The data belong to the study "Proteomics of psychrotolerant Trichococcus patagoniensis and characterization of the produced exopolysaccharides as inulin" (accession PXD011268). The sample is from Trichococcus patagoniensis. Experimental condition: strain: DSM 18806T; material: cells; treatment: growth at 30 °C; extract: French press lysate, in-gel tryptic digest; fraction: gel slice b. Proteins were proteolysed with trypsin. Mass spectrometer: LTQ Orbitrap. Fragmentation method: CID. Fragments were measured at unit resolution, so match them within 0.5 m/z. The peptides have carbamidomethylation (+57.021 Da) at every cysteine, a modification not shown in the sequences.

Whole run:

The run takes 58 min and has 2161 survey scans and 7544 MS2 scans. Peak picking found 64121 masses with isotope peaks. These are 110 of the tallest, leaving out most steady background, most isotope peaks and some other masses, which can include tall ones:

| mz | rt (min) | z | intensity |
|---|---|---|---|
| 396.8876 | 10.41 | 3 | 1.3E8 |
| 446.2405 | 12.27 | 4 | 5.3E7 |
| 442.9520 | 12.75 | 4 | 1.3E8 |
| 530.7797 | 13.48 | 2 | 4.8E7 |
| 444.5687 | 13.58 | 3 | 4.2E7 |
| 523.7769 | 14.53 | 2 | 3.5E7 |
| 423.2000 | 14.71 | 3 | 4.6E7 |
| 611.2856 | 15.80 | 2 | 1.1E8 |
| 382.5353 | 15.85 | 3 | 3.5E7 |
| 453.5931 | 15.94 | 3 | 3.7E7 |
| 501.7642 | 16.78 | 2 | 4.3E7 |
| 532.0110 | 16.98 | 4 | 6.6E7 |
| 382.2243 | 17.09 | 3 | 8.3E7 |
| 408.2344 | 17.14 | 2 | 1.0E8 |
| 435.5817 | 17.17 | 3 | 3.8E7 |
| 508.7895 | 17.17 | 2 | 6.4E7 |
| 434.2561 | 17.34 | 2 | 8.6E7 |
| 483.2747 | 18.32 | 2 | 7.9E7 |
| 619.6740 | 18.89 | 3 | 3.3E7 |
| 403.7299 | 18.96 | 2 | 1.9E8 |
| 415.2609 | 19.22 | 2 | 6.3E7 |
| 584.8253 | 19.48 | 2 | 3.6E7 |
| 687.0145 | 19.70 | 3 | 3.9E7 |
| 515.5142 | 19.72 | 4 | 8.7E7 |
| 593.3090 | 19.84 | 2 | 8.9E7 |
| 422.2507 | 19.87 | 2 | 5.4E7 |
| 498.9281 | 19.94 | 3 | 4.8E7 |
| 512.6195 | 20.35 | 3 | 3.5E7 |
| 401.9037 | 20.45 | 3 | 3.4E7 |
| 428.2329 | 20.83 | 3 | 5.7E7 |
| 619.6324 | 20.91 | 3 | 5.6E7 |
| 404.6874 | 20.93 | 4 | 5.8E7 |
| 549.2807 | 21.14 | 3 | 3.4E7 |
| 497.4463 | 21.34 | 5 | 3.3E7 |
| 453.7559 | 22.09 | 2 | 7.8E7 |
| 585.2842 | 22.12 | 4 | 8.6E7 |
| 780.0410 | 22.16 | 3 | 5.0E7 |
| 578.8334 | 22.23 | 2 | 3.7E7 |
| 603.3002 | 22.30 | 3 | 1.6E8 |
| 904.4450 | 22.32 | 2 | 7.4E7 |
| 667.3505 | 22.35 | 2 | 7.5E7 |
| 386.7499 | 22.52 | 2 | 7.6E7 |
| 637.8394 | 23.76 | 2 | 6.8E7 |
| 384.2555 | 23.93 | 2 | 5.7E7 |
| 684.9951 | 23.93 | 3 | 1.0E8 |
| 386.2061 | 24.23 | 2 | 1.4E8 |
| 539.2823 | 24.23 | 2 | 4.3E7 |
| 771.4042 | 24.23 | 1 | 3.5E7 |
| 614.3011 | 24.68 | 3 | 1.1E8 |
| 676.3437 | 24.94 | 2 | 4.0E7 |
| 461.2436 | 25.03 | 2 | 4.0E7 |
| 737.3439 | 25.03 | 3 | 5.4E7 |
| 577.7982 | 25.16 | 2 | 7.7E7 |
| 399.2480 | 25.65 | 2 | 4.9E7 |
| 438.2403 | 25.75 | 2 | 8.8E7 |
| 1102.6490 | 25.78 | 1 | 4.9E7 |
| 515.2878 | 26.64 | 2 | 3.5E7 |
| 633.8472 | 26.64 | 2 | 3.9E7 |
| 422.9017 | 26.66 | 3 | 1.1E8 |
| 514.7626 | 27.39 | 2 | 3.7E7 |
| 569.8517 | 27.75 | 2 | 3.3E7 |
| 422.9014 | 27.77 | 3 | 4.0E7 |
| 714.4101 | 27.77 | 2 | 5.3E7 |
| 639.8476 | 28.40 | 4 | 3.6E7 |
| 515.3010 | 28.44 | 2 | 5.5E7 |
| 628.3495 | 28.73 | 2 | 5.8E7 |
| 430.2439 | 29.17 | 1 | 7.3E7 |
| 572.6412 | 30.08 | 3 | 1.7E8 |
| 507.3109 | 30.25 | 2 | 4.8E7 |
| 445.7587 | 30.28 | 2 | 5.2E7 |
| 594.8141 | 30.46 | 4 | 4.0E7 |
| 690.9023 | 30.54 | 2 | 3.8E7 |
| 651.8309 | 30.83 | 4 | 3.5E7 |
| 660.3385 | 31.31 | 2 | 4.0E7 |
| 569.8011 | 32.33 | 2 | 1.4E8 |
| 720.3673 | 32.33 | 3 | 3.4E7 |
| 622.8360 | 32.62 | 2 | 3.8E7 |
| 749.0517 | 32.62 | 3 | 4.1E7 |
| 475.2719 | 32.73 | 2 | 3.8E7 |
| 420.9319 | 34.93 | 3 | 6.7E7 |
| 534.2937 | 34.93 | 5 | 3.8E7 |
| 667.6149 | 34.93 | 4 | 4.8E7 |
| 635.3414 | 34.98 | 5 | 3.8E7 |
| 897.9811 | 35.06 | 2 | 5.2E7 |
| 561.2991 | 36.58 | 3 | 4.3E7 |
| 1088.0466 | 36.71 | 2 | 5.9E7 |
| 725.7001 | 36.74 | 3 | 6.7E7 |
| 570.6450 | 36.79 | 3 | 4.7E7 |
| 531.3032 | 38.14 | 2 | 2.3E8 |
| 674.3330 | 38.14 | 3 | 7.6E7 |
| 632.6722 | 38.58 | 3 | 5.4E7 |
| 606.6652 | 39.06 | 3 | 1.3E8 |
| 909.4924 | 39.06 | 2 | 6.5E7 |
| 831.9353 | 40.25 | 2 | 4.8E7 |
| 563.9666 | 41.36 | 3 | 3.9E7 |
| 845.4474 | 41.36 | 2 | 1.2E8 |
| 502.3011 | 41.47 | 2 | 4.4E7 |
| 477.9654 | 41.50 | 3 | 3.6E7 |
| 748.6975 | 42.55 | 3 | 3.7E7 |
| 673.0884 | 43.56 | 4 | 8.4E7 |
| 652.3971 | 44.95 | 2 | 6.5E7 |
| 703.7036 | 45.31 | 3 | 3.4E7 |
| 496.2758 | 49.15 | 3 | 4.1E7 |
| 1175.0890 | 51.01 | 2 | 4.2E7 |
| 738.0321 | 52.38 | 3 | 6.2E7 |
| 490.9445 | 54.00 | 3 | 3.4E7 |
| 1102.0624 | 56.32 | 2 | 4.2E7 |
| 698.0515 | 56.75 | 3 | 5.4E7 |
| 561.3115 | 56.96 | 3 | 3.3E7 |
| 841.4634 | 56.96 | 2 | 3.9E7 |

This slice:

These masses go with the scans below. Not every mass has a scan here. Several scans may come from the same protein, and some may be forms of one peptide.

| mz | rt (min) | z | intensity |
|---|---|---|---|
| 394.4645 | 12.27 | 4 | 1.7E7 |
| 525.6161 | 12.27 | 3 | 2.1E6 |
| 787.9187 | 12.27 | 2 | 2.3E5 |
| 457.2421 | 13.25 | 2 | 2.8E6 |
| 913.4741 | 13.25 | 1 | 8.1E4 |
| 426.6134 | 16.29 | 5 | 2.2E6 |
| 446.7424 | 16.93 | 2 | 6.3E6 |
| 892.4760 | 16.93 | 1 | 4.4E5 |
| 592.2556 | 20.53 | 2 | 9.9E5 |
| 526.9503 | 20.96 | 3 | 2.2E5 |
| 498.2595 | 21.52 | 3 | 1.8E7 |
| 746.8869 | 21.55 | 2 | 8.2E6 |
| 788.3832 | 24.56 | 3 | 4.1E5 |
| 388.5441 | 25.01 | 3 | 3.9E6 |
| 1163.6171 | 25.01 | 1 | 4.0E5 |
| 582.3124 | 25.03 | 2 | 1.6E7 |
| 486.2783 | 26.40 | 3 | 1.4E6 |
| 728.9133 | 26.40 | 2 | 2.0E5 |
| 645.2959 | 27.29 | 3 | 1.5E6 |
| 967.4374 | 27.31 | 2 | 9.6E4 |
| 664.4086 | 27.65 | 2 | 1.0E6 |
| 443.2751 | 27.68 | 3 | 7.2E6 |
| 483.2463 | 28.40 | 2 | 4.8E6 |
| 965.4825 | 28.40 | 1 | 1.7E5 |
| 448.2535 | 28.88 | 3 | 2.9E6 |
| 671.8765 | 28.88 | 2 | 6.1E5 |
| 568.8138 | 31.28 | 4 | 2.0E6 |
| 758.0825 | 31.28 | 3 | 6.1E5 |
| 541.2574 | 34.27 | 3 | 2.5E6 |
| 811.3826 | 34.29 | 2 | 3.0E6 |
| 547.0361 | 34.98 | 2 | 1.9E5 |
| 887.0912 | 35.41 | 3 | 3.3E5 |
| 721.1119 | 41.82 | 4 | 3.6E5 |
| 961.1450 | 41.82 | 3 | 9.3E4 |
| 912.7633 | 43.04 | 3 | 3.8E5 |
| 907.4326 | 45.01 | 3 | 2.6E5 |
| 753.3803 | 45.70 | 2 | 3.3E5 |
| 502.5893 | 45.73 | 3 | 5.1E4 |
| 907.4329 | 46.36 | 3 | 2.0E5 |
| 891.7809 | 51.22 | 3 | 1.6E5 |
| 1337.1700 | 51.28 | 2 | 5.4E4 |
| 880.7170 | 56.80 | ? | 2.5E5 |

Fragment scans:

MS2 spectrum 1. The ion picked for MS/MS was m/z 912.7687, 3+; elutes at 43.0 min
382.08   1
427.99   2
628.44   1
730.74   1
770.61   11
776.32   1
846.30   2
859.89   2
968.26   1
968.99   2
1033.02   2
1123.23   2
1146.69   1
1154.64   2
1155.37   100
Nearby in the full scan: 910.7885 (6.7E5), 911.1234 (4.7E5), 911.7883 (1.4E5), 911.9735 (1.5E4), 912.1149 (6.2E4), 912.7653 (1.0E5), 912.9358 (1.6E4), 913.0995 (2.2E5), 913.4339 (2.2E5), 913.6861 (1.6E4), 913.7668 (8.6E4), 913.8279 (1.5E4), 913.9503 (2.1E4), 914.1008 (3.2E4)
ID: EAGGIPFEFNTIGVDDGIAM(+15.99)GHIGM(+15.99)R [low]
Source protein: Dihydroxy-acid dehydratase (ilvD, A0A2T5IPE6), if the peptide is right
Ion assignments:
427.99,b5
770.61,y21³⁺
846.30,y24³⁺
1155.37,y21²⁺

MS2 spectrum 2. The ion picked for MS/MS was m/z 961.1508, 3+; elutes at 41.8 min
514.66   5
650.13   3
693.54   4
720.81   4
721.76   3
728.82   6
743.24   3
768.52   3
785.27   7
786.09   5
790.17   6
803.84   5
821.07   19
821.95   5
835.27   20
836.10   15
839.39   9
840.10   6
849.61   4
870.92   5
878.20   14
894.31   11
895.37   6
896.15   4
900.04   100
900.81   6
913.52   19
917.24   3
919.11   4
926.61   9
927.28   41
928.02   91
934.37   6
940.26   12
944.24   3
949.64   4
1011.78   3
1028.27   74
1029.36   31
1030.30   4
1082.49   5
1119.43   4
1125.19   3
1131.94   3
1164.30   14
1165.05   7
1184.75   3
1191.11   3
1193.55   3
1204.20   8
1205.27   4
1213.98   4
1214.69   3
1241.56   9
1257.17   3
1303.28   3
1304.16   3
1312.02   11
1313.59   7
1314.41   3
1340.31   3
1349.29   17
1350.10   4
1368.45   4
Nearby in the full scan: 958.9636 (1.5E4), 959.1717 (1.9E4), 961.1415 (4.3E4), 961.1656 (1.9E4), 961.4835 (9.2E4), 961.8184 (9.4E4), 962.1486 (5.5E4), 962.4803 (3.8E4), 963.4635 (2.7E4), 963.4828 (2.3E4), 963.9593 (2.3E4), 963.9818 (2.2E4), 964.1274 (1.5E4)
ID: IAPSSVYSM(+15.99)HDVHEAGGVPAIMNELIK [very high]
Source protein: Dihydroxy-acid dehydratase (ilvD, A0A2T5IPE6)
Ion assignments:
785.27,b14²⁺
821.07,b15²⁺
839.39,y16²⁺
878.20,b17²⁺
900.04,y25³⁺
927.28,b18²⁺
1028.27,y9
1029.36,y9 13C
1082.49,y20²⁺
1164.30,y21²⁺
1204.20,b11
1205.27,b11 13C
1241.56,y12
1303.28,b12
1304.16,b12 13C
1312.02,b25²⁺
1349.29,y25²⁺

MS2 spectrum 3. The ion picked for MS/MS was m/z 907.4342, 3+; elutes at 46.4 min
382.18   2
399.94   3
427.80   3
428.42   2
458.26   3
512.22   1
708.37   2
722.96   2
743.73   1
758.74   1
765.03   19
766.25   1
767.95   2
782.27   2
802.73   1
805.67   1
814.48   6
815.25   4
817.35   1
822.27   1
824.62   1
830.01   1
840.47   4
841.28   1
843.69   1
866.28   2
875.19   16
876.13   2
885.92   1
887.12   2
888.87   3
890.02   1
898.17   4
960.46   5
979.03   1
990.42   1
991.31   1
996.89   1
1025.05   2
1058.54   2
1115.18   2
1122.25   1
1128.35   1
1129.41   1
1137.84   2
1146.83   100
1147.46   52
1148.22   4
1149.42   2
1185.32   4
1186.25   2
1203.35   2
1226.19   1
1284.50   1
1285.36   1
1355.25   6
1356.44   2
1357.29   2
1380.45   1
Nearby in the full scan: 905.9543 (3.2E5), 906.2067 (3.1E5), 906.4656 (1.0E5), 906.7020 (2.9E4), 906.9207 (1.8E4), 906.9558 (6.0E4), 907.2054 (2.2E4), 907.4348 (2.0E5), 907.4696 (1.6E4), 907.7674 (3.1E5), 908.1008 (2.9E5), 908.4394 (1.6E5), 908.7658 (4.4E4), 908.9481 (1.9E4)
ID: EAGGIPFEFNTIGVDDGIAMGHIGM(+15.99)R [low]; alternatively EAGGIPFEFNTIGVDDGIAM(+15.99)GHIGMR [very low]
Too few site-determining ions to place the modification firmly.
Source protein: Dihydroxy-acid dehydratase (ilvD, A0A2T5IPE6)
Ion assignments (best match):
428.42,b5
722.96,y14²⁺
765.03,y21³⁺ or b15-H2O²⁺
887.12,y17²⁺
1025.05,y19²⁺
1147.46,y21²⁺

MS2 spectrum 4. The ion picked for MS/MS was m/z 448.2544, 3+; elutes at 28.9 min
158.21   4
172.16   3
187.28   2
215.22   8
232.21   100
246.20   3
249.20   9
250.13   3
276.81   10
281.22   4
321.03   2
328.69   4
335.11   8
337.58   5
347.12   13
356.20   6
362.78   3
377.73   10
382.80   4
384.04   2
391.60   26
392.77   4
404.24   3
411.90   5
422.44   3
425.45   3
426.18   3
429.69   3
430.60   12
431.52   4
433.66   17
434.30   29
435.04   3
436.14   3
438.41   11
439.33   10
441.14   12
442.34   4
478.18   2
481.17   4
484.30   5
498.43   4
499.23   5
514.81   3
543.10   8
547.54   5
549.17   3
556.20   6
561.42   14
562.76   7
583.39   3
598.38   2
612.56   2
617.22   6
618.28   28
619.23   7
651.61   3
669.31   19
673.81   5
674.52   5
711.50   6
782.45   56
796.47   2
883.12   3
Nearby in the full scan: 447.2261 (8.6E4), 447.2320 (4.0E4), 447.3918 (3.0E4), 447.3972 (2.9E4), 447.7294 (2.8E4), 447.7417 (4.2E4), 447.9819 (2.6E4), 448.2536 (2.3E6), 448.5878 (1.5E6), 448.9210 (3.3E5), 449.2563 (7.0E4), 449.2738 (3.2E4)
ID: GLGRDVALITDGR [very high]
Source protein: Dihydroxy-acid dehydratase (ilvD, A0A2T5IPE6)
Ion assignments:
215.22,y2-NH3
232.21,y2
335.11,b7²⁺
347.12,y3
391.60,b8²⁺ or y11³⁺
499.23,b5
561.42,y5
598.38,b6
669.31,b7
674.52,y6
782.45,b8

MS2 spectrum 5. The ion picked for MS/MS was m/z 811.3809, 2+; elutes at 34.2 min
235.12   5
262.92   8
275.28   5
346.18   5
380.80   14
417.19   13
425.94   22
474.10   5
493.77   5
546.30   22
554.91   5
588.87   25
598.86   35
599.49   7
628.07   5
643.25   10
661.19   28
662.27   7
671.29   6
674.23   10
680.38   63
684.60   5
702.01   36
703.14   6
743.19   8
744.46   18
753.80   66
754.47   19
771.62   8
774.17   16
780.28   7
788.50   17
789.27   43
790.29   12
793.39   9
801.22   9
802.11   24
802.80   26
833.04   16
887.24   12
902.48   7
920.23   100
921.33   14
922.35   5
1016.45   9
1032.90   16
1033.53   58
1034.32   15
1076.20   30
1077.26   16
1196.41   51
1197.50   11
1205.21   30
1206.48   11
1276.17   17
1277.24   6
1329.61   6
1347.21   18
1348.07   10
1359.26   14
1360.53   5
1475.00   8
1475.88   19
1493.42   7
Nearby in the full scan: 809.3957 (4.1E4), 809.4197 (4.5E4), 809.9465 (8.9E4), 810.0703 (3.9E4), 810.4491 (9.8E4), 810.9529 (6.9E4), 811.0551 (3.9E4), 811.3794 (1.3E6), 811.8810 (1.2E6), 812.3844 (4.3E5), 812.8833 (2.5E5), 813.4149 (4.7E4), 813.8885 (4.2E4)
ID: DFYYLMKDEAAQK [very high]
Source protein: Isocitrate dehydrogenase [NADP] (C8U37_101225, A0A2T5IRE4)
Ion assignments:
235.12,a2
262.92,b2
346.18,y3
417.19,y4
425.94,b3
546.30,y5
588.87,b4
598.86,y10²⁺
661.19,y6
662.27,y6 13C
671.29,y11-H2O²⁺
674.23,a5 or b11²⁺
680.38,y11²⁺
702.01,b5
703.14,b5 13C
753.80,y12²⁺
789.27,y7
790.29,y7 13C
802.11,prec-H2O²⁺
833.04,b6
920.23,y8
921.33,y8 13C
1033.53,y9
1076.20,b8
1077.26,b8 13C
1196.41,y10
1197.50,y10 13C
1205.21,b9
1276.17,b10
1277.24,b10 13C
1347.21,b11
1348.07,b11 13C
1359.26,y11

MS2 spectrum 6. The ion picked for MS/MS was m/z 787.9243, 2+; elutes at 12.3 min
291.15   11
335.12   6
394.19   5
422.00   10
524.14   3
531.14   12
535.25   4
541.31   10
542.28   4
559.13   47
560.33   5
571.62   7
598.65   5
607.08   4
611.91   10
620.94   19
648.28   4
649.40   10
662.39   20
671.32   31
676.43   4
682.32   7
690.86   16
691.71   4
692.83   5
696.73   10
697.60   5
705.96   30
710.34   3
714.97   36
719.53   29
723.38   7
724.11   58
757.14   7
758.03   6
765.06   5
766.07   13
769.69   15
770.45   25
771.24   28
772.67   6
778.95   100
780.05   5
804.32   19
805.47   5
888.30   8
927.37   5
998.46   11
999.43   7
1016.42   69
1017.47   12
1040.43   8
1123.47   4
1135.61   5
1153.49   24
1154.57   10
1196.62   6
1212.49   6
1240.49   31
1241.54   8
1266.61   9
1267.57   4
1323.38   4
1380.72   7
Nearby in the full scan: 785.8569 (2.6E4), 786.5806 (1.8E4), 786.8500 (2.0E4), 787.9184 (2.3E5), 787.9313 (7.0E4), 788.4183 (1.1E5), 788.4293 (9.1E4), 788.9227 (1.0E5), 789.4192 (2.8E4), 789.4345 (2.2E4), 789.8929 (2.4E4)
ID: HGNLHPDRITVTSK [very high]
Source protein: Dihydroxy-acid dehydratase (ilvD, A0A2T5IPE6)
Ion assignments:
335.12,y3
422.00,b4
531.14,a5
535.25,y5
559.13,b5
560.33,b5 13C
620.94,b11²⁺
648.28,y6
671.32,b12²⁺
690.86,y12²⁺
714.97,b13²⁺
719.53,y13²⁺
771.24,b7
778.95,prec-H2O²⁺
804.32,y7
805.47,y7 13C
927.37,b8
998.46,y9-H2O
1016.42,y9
1017.47,y9 13C
1040.43,b9
1123.47,b10-H2O
1135.61,y10-H2O
1153.49,y10
1154.57,y10 13C
1212.49,a11
1240.49,b11
1241.54,b11 13C
1266.61,y11
1267.57,y11 13C
1380.72,y12

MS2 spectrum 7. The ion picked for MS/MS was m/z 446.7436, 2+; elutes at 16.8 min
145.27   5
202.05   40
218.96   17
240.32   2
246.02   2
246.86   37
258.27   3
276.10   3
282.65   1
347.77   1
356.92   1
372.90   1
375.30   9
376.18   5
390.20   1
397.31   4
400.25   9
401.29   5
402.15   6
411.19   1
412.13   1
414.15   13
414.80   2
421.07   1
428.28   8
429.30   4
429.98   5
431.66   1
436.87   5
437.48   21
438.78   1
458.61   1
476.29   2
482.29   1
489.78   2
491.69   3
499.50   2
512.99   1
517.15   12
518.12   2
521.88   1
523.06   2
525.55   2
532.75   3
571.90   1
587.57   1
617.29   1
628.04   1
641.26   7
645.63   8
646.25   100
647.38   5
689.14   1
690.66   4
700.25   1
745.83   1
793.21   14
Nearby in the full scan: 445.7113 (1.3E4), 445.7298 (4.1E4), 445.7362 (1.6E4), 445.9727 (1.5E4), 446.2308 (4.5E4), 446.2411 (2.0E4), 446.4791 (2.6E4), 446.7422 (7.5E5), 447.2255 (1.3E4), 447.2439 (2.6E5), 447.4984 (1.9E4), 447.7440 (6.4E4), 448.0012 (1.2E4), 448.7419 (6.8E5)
ID: VFEAAVEK [very high]
Source protein: Isocitrate dehydrogenase [NADP] (C8U37_101225, A0A2T5IRE4)
Ion assignments:
218.96,a2
246.86,b2
276.10,y2
375.30,y3
397.31,y7²⁺
428.28,y4-H2O
437.48,prec-H2O²⁺
517.15,y5
646.25,y6
647.38,y6 13C
793.21,y7

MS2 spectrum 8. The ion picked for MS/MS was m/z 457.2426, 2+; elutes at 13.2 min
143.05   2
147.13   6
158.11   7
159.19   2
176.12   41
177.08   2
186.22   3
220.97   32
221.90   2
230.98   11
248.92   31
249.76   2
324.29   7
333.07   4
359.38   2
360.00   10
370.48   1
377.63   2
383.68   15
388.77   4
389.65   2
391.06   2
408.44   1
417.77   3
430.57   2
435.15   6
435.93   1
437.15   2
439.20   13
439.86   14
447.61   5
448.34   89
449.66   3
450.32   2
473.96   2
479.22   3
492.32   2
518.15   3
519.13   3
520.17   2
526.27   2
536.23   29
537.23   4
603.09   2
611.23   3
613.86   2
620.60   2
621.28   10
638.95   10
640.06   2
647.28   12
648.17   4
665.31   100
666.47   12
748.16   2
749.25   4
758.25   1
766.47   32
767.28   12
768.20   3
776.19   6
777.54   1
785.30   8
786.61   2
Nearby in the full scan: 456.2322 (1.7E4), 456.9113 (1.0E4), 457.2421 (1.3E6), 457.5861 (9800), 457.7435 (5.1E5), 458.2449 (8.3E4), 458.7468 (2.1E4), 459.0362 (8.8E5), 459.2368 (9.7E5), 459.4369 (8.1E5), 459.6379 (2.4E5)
ID: FTEGGFKK [very high]
Source protein: Isocitrate dehydrogenase [NADP] (C8U37_101225, A0A2T5IRE4)
Ion assignments:
147.13,y1
220.97,a2
230.98,b2-H2O
248.92,b2
360.00,b3-H2O
383.68,y7²⁺
435.15,b4
448.34,prec-H2O²⁺
479.22,y4
536.23,y5
537.23,y5 13C
611.23,a6
621.28,b6-H2O
647.28,y6-H2O
648.17,y6-H2O 13C
665.31,y6
666.47,y6 13C
766.47,y7

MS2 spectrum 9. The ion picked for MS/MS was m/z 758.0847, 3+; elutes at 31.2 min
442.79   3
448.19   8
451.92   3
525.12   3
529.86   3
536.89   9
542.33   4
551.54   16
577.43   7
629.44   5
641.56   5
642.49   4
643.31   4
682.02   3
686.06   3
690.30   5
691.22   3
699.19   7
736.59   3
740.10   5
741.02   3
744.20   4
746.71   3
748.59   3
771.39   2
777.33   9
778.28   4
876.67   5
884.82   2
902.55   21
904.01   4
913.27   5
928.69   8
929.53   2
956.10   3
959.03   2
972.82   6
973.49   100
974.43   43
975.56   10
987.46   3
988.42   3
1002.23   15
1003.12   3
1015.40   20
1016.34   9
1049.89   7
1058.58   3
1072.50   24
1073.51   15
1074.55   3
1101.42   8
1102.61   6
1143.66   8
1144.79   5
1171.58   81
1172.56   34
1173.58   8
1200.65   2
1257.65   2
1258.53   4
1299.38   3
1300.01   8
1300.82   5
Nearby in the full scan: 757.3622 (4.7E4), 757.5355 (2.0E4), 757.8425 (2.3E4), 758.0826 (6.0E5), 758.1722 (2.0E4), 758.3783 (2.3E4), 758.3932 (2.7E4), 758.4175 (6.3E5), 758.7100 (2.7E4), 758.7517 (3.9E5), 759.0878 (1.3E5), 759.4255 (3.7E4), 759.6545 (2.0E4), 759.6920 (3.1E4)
ID: IRFPETSAIGVKPVSIEGSER [very high]
Source protein: Isocitrate dehydrogenase [NADP] (C8U37_101225, A0A2T5IRE4)
Ion assignments:
448.19,y4
536.89,b10²⁺
551.54,y10²⁺
629.44,y12²⁺
643.31,b5
686.06,y13²⁺
690.30,y6
691.22,y6 13C
748.59,b14²⁺
777.33,y7
778.28,y7 13C
902.55,b8
928.69,y18²⁺
973.49,y9
974.43,y9 13C
1002.23,y19²⁺
1015.40,b9
1016.34,b9 13C
1072.50,b10
1073.51,b10 13C
1101.42,y10
1102.61,y10 13C
1171.58,b11
1172.56,b11 13C
1200.65,y11
1257.65,y12

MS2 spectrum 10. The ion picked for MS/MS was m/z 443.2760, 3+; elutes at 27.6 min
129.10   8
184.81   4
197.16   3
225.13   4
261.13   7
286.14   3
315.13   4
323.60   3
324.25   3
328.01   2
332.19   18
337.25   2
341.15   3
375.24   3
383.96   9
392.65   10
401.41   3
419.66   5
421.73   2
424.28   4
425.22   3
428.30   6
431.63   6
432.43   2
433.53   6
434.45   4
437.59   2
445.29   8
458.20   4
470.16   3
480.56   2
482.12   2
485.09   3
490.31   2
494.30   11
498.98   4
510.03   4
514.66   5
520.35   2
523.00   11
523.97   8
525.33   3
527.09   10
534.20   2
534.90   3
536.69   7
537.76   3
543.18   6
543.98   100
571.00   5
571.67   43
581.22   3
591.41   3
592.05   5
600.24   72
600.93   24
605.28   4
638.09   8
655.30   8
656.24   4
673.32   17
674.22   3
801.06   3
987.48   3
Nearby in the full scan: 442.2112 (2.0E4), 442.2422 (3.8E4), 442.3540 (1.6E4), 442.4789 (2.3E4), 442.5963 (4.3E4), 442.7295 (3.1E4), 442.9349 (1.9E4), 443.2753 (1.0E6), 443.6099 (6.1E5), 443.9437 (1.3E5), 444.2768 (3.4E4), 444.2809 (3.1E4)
ID: KIVWKEVLAGGK [very high]
Source protein: Isocitrate dehydrogenase [NADP] (C8U37_101225, A0A2T5IRE4)
Ion assignments:
225.13,b2-NH3
261.13,y3
332.19,y4
337.25,y7²⁺
341.15,b3
383.96,b6-H2O²⁺
401.41,y8²⁺
445.29,y5
494.30,y9²⁺
527.09,b4
543.98,y10²⁺
600.24,y11²⁺
673.32,y7
674.22,y7 13C
987.48,y9

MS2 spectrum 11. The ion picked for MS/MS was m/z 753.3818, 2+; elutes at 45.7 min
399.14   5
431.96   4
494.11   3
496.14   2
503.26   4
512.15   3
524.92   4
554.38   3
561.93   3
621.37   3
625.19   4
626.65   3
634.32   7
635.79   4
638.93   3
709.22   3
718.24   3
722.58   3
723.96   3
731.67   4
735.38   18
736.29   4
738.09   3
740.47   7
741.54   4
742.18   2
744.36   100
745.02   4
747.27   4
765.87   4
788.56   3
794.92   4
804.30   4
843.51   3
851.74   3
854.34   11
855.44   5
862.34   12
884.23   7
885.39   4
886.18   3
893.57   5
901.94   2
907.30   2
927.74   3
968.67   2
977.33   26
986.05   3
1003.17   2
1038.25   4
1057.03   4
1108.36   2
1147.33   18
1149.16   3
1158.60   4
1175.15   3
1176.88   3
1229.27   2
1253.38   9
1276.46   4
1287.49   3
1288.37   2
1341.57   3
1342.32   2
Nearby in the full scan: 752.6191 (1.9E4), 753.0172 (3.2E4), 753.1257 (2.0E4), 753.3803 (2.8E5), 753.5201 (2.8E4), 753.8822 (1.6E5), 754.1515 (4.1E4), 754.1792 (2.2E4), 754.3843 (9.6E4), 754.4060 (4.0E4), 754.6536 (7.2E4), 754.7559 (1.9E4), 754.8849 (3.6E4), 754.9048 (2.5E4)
ID: QTEGLDDLMATLAK [very high]
Source protein: Ferrous iron transport protein B (C8U37_10876, A0A2T5IL21)
Ion assignments:
399.14,b4-NH3
503.26,y5
512.15,b5-NH3
634.32,y6
742.18,b7-NH3
744.36,prec-H2O²⁺
747.27,y7
854.34,b8-H2O
855.44,b8-H2O 13C
862.34,y8
977.33,y9
1147.33,y11
1276.46,y12
1341.57,b13-H2O

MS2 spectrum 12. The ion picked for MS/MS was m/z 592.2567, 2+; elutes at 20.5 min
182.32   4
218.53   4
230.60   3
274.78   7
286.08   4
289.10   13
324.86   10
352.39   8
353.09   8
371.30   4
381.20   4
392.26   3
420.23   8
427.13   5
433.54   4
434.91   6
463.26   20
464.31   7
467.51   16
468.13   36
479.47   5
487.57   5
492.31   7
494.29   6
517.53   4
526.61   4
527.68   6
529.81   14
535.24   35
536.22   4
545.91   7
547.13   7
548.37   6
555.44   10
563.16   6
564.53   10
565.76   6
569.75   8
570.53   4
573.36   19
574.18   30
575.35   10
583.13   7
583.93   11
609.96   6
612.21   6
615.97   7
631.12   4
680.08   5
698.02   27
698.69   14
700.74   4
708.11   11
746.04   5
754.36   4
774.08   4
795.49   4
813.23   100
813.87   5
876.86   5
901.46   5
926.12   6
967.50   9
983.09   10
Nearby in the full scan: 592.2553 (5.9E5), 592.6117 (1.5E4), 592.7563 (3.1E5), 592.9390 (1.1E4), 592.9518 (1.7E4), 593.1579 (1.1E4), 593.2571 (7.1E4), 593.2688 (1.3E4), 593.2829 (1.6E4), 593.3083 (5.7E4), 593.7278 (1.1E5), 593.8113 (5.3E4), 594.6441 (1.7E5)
ID: EAGIDYDMNR [very high]
Source protein: Dihydroxy-acid dehydratase (ilvD, A0A2T5IPE6)
Ion assignments:
289.10,y2
353.09,b4-H2O
371.30,b4
420.23,y3
468.13,b5-H2O
535.24,y4
536.22,y4 13C
698.02,y5
813.23,y6
983.09,y8

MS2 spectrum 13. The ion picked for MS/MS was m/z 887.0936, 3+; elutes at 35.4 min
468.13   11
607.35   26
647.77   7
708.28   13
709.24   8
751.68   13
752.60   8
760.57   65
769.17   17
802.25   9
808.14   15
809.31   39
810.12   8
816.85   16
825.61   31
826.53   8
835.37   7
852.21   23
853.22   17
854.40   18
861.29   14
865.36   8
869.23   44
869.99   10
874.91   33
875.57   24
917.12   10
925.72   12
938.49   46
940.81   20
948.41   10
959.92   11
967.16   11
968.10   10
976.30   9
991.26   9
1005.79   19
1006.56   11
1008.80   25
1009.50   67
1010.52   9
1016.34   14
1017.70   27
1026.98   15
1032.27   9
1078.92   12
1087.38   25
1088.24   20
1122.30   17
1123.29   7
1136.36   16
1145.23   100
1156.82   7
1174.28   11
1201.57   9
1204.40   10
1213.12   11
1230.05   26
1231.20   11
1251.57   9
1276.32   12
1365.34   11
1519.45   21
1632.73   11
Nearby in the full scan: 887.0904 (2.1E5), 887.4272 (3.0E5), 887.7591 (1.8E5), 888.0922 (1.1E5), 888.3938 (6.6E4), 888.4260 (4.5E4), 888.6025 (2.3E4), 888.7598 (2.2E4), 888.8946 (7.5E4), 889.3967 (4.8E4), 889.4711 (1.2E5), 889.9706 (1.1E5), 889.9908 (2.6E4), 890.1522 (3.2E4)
ID: EAGIDYDM(+15.99)NRINEIAETTPYLSK [very high]
Source protein: Dihydroxy-acid dehydratase (ilvD, A0A2T5IPE6)
Ion assignments:
468.13,b5-H2O
607.35,y5
647.77,b11²⁺
708.28,y6
760.57,b13-H2O²⁺
769.17,b13²⁺
809.31,y7
810.12,y7 13C
816.85,b14-H2O²⁺
825.61,b14²⁺
861.29,b15²⁺
874.91,y15²⁺
917.12,b16-H2O²⁺
938.49,y8
948.41,y16²⁺
976.30,b17²⁺
1009.50,y9
1010.52,y9 13C
1026.98,b18²⁺
1087.38,y18²⁺
1145.23,y19²⁺
1156.82,b20²⁺
1201.57,y20²⁺
1230.05,y21²⁺
1251.57,y11
1632.73,b14-H2O

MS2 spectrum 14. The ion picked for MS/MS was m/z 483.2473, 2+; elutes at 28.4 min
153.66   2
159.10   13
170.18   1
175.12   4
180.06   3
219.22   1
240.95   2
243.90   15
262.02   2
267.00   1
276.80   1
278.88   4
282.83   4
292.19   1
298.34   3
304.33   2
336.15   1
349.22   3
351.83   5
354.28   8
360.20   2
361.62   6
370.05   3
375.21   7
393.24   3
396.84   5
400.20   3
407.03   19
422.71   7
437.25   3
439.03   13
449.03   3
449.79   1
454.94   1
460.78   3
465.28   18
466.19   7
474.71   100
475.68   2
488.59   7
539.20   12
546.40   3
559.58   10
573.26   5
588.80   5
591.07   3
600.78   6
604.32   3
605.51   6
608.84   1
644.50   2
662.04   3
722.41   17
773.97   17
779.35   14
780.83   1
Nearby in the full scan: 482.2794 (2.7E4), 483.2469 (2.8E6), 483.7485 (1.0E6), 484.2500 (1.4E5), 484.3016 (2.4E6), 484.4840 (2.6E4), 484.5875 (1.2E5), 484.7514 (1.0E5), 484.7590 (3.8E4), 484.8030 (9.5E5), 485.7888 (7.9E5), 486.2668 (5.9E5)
ID: WGYALAER [very high]
Source protein: Isocitrate dehydrogenase [NADP] (C8U37_101225, A0A2T5IRE4)
Ion assignments:
175.12,y1
243.90,b2
304.33,y2
375.21,y3
407.03,b3
474.71,prec-H2O²⁺
559.58,y5
573.26,b5-H2O
722.41,y6
779.35,y7

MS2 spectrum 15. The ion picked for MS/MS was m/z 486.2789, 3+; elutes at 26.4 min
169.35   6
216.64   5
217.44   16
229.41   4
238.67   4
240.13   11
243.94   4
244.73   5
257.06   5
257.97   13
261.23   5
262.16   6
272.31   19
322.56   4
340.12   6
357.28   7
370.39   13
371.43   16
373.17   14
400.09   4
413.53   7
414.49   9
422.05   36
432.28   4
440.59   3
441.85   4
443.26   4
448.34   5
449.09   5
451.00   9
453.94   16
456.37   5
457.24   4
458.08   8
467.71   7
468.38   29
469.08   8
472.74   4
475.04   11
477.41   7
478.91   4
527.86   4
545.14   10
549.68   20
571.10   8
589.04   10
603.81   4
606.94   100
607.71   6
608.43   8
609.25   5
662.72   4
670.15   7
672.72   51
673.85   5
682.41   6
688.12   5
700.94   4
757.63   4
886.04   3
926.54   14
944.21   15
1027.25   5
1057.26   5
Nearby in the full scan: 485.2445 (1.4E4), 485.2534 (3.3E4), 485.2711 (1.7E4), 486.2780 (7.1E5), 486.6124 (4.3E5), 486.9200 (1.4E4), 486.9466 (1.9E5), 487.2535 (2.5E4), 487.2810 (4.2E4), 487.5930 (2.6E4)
ID: LMDLVEKDIKPR [very high]
Source protein: Dihydroxy-acid dehydratase (ilvD, A0A2T5IPE6)
Ion assignments:
272.31,y2
472.74,b8²⁺
549.68,y9²⁺
606.94,y10²⁺
672.72,y11²⁺
926.54,b8-H2O

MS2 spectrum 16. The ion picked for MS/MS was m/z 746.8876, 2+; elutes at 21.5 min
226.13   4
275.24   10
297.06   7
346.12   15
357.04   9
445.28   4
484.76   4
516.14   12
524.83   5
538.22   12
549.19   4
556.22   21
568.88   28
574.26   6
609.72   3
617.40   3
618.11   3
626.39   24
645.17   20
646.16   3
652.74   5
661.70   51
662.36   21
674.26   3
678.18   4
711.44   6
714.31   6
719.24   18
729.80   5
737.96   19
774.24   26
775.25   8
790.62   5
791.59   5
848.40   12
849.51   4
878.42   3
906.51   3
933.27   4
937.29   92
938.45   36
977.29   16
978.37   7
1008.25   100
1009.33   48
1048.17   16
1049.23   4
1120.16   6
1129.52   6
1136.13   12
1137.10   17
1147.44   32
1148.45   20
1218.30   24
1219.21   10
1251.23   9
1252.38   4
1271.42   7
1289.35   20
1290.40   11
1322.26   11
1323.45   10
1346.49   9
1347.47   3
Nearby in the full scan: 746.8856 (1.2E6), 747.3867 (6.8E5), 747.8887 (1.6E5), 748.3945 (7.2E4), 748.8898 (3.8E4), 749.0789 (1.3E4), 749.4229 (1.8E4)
ID: AVADKAYEEAVAAGK [very high]
Source protein: Isocitrate dehydrogenase [NADP] (C8U37_101225, A0A2T5IRE4)
Ion assignments:
275.24,y3
346.12,y4
357.04,b4
445.28,y5
516.14,y6
538.22,b6-H2O
556.22,b6
568.88,y11²⁺
626.39,y12²⁺
645.17,y7
646.16,y7 13C
661.70,y13²⁺
711.44,y14²⁺
719.24,b7
737.96,prec-H2O²⁺
774.24,y8
775.25,y8 13C
848.40,b8
849.51,b8 13C
937.29,y9
938.45,y9 13C
977.29,b9
978.37,b9 13C
1008.25,y10
1009.33,y10 13C
1048.17,b10
1049.23,b10 13C
1129.52,b11-H2O
1147.44,b11
1148.45,b11 13C
1218.30,b12
1219.21,b12 13C
1251.23,y12
1252.38,y12 13C
1271.42,b13-H2O
1289.35,b13
1290.40,b13 13C
1322.26,y13
1323.45,y13 13C
1346.49,b14
1347.47,b14 13C

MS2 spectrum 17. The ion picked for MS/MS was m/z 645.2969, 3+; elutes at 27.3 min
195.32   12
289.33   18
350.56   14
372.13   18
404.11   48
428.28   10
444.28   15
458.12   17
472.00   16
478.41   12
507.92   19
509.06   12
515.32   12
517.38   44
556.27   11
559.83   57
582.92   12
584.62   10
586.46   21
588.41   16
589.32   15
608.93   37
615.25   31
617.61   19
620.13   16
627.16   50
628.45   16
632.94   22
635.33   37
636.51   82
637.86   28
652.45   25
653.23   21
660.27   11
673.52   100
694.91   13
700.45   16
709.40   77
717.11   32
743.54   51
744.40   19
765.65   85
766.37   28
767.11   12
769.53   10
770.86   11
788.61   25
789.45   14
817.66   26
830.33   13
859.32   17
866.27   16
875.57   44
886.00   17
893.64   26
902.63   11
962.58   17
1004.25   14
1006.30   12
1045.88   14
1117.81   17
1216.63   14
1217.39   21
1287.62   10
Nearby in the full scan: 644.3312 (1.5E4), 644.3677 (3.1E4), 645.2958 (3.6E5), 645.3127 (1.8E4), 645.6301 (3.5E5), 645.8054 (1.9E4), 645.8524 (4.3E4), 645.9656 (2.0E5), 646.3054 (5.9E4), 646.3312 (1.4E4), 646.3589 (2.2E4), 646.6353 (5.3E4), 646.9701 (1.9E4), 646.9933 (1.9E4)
ID: AICFSSHDEAVEAIDNR [very high]
Source protein: Dihydroxy-acid dehydratase (ilvD, A0A2T5IPE6)
Ion assignments:
289.33,y2
404.11,y3
444.28,y8²⁺
515.32,b9-H2O²⁺
517.38,y4
559.83,b10²⁺
588.41,y5
608.93,b11²⁺
673.52,b12²⁺
709.40,b13²⁺
717.11,y6
765.65,b14²⁺
875.57,y15²⁺
1217.39,b11

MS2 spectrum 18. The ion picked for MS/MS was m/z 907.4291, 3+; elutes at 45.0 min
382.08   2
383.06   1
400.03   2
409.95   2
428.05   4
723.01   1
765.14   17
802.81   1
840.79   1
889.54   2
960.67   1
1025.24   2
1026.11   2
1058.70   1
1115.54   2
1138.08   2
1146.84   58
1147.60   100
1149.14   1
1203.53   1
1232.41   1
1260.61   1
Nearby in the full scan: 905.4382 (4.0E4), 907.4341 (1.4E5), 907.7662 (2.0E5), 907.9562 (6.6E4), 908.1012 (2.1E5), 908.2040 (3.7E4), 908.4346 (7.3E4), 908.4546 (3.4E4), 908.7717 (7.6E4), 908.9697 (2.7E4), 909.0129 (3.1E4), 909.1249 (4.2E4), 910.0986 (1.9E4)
ID: EAGGIPFEFNTIGVDDGIAM(+15.99)GHIGMR [low]; alternatively EAGGIPFEFNTIGVDDGIAMGHIGM(+15.99)R [very low]
Too few site-determining ions to place the modification firmly.
Source protein: Dihydroxy-acid dehydratase (ilvD, A0A2T5IPE6)
Ion assignments (best match):
428.05,b5
765.14,y21³⁺
1025.24,y19²⁺
1146.84,y21²⁺

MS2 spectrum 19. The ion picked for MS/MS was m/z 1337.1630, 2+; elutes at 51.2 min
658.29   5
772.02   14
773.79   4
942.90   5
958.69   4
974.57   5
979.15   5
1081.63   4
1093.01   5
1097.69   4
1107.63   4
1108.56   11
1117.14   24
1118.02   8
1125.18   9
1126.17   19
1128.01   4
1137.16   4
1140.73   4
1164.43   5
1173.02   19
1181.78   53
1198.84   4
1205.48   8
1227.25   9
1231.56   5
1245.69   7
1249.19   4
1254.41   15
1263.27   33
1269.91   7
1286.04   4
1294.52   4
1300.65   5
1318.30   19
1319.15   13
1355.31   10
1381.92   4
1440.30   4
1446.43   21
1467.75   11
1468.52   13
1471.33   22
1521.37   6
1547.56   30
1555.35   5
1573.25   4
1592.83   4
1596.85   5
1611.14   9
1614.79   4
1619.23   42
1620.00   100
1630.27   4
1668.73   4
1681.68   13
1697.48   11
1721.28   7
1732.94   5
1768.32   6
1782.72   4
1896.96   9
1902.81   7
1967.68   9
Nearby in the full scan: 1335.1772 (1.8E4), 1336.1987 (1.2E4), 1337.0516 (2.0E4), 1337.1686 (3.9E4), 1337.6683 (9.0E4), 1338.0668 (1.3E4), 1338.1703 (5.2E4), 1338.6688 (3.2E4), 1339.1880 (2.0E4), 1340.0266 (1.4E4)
ID: YAALVTSANTGGVLKTPEEIFAEYE [very high]
Source protein: Dihydroxy-acid dehydratase (ilvD, A0A2T5IPE6)
Ion assignments:
1126.17,y9
1128.01,y21²⁺
1173.02,b23-H2O²⁺
1181.78,b23²⁺
1205.48,b13
1227.25,y10
1263.27,b24²⁺
1318.30,b14
1319.15,b14 13C
1355.31,y11
1446.43,b15
1468.52,y12
1547.56,b16
1681.68,y15
1782.72,y16
1896.96,y17
1902.81,b19
1967.68,y18

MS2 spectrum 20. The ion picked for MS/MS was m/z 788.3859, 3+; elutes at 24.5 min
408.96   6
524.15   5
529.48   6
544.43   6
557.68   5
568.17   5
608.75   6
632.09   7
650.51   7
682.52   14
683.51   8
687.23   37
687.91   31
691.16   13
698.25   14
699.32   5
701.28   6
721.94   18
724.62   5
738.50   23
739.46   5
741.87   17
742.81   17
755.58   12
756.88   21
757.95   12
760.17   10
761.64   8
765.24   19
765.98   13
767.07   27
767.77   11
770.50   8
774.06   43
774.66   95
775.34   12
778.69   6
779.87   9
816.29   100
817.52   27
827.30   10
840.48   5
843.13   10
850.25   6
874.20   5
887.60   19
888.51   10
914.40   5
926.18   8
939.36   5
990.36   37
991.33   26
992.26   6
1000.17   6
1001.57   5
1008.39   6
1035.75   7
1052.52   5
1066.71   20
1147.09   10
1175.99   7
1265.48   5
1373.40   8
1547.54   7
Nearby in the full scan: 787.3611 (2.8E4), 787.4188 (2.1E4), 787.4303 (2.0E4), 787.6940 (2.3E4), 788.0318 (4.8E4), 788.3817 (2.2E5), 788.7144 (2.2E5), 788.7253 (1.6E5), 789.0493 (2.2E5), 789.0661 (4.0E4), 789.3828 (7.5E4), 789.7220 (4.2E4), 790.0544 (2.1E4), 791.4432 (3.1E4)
ID: YEGPKGGPGM(+15.99)PEM(+15.99)LAPTSSIVGR [high]
Source protein: Dihydroxy-acid dehydratase (ilvD, A0A2T5IPE6)
Ion assignments:
408.96,y8²⁺
544.43,b11²⁺
608.75,b12²⁺
632.09,b6
682.52,b13²⁺
687.23,y13²⁺
691.16,y21³⁺
701.28,y7-H2O
765.24,b15-H2O²⁺
774.66,b15²⁺
816.29,y8
843.13,b9
887.60,y9
888.51,y9 13C
990.36,b10
991.33,b10 13C
1066.71,b21²⁺
1373.40,y13
1547.54,b15

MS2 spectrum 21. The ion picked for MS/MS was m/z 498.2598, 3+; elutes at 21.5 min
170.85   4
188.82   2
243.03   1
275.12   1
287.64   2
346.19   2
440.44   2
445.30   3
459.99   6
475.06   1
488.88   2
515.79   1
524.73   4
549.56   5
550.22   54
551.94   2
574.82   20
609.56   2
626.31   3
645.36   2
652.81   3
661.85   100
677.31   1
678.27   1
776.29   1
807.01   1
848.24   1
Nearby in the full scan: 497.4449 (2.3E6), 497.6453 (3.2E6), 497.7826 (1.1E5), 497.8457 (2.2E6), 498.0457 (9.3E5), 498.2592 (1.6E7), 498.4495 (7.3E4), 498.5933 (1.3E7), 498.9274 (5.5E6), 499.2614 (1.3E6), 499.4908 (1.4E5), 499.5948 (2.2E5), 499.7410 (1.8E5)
Same neutral mass as scan 16, at another charge and at about the same time. The peaks in common include that scan's y4, y5, y7, y12²⁺ and y13²⁺.
ID: AVADKAYEEAVAAGK [very high]
Source protein: Isocitrate dehydrogenase [NADP] (C8U37_101225, A0A2T5IRE4)
Ion assignments:
346.19,y4
445.30,y5
524.73,b10²⁺
626.31,y12²⁺
645.36,y7
652.81,y13-H2O²⁺
661.85,y13²⁺

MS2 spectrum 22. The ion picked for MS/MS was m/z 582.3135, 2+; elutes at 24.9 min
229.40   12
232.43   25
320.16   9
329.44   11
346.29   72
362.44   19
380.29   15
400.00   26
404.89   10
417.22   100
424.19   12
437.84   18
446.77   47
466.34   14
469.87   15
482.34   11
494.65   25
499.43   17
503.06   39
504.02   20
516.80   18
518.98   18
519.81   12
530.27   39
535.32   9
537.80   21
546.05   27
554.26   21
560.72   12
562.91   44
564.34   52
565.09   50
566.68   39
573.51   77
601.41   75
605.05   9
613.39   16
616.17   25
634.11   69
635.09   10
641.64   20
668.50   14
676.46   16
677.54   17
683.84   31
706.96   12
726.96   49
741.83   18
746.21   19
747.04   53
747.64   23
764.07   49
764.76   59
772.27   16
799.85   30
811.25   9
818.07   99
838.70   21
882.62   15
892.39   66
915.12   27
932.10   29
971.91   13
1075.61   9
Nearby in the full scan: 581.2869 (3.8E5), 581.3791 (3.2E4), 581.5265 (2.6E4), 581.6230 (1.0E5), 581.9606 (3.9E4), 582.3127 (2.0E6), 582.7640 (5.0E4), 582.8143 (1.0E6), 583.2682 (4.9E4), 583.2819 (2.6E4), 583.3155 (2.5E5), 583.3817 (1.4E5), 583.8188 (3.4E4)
ID: SAIQYALANGR [very high]
Source protein: Isocitrate dehydrogenase [NADP] (C8U37_101225, A0A2T5IRE4)
Ion assignments:
400.00,b4
417.22,y4
446.77,y8²⁺
503.06,y9²⁺
530.27,y5
546.05,b5-NH3
562.91,b5
573.51,prec-H2O²⁺
601.41,y6
616.17,b6-H2O
634.11,b6
635.09,b6 13C
747.04,b7
764.07,y7
818.07,b8
892.39,y8
932.10,b9

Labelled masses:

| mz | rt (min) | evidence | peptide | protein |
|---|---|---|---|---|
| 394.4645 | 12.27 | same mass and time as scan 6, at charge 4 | HGNLHPDRITVTSK | ilvD |
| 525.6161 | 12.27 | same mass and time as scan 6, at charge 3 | HGNLHPDRITVTSK | ilvD |
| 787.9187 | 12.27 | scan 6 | HGNLHPDRITVTSK | ilvD |
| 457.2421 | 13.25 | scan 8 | FTEGGFKK | Isocitrate dehydrogenase [NADP] (A0A2T5IRE4) |
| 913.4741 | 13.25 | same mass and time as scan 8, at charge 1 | FTEGGFKK | Isocitrate dehydrogenase [NADP] (A0A2T5IRE4) |
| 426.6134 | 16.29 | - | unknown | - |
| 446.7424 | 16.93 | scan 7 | VFEAAVEK | Isocitrate dehydrogenase [NADP] (A0A2T5IRE4) |
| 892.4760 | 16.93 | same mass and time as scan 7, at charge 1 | VFEAAVEK | Isocitrate dehydrogenase [NADP] (A0A2T5IRE4) |
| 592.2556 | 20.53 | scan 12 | EAGIDYDMNR | ilvD |
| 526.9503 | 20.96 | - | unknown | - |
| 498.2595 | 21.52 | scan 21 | AVADKAYEEAVAAGK | Isocitrate dehydrogenase [NADP] (A0A2T5IRE4) |
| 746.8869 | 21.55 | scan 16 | AVADKAYEEAVAAGK | Isocitrate dehydrogenase [NADP] (A0A2T5IRE4) |
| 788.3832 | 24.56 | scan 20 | YEGPKGGPGM(+15.99)PEM(+15.99)LAPTSSIVGR | ilvD |
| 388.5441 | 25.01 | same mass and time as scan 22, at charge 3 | SAIQYALANGR | Isocitrate dehydrogenase [NADP] (A0A2T5IRE4) |
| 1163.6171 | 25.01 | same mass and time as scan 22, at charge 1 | SAIQYALANGR | Isocitrate dehydrogenase [NADP] (A0A2T5IRE4) |
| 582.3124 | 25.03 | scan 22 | SAIQYALANGR | Isocitrate dehydrogenase [NADP] (A0A2T5IRE4) |
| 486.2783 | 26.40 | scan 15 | LMDLVEKDIKPR | ilvD |
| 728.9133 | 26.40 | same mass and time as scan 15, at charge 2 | LMDLVEKDIKPR | ilvD |
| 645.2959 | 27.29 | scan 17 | AICFSSHDEAVEAIDNR | ilvD |
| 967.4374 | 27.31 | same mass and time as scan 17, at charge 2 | AICFSSHDEAVEAIDNR | ilvD |
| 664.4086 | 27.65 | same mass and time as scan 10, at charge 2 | KIVWKEVLAGGK | Isocitrate dehydrogenase [NADP] (A0A2T5IRE4) |
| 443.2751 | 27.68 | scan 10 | KIVWKEVLAGGK | Isocitrate dehydrogenase [NADP] (A0A2T5IRE4) |
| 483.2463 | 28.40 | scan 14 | WGYALAER | Isocitrate dehydrogenase [NADP] (A0A2T5IRE4) |
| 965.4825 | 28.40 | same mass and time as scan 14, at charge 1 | WGYALAER | Isocitrate dehydrogenase [NADP] (A0A2T5IRE4) |
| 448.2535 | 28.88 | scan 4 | GLGRDVALITDGR | ilvD |
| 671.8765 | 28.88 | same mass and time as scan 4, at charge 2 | GLGRDVALITDGR | ilvD |
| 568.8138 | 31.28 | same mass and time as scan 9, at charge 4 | IRFPETSAIGVKPVSIEGSER | Isocitrate dehydrogenase [NADP] (A0A2T5IRE4) |
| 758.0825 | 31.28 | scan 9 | IRFPETSAIGVKPVSIEGSER | Isocitrate dehydrogenase [NADP] (A0A2T5IRE4) |
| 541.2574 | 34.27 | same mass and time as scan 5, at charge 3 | DFYYLMKDEAAQK | Isocitrate dehydrogenase [NADP] (A0A2T5IRE4) |
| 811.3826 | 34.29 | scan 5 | DFYYLMKDEAAQK | Isocitrate dehydrogenase [NADP] (A0A2T5IRE4) |
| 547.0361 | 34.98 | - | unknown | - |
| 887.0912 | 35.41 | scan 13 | EAGIDYDM(+15.99)NRINEIAETTPYLSK | ilvD |
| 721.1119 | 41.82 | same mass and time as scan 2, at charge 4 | IAPSSVYSM(+15.99)HDVHEAGGVPAIMNELIK | ilvD |
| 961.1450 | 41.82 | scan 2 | IAPSSVYSM(+15.99)HDVHEAGGVPAIMNELIK | ilvD |
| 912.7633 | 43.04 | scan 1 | EAGGIPFEFNTIGVDDGIAM(+15.99)GHIGM(+15.99)R (uncertain) | ilvD, if the peptide is right |
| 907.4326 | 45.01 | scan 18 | EAGGIPFEFNTIGVDDGIAM(+15.99)GHIGMR (site uncertain) | ilvD |
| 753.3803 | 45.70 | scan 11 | QTEGLDDLMATLAK | Ferrous iron transport protein B (A0A2T5IL21) |
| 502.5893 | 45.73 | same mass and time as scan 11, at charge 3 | QTEGLDDLMATLAK | Ferrous iron transport protein B (A0A2T5IL21) |
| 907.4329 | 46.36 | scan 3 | EAGGIPFEFNTIGVDDGIAMGHIGM(+15.99)R (site uncertain) | ilvD |
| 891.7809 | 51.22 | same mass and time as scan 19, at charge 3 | YAALVTSANTGGVLKTPEEIFAEYE | ilvD |
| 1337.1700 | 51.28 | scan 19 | YAALVTSANTGGVLKTPEEIFAEYE | ilvD |
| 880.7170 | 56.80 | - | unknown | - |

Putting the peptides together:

- Scans 2, 3, 4, 6, 12, 13, 15, 17, 18, 19 and 20: 10 peptides of Dihydroxy-acid dehydratase (ilvD, A0A2T5IPE6). These scans cover residues 65-90, 238-249, 283-346, 406-422, 434-469 and 541-565 of its 565 residues. Scan 1 may belong here too.
- Scans 5, 7, 8, 9, 10, 14, 16, 21 and 22: 8 peptides of Isocitrate dehydrogenase [NADP] (C8U37_101225, A0A2T5IRE4). These scans cover residues 41-48, 55-66, 179-199, 203-213, 227-242, 264-278 and 398-410 of its 424 residues.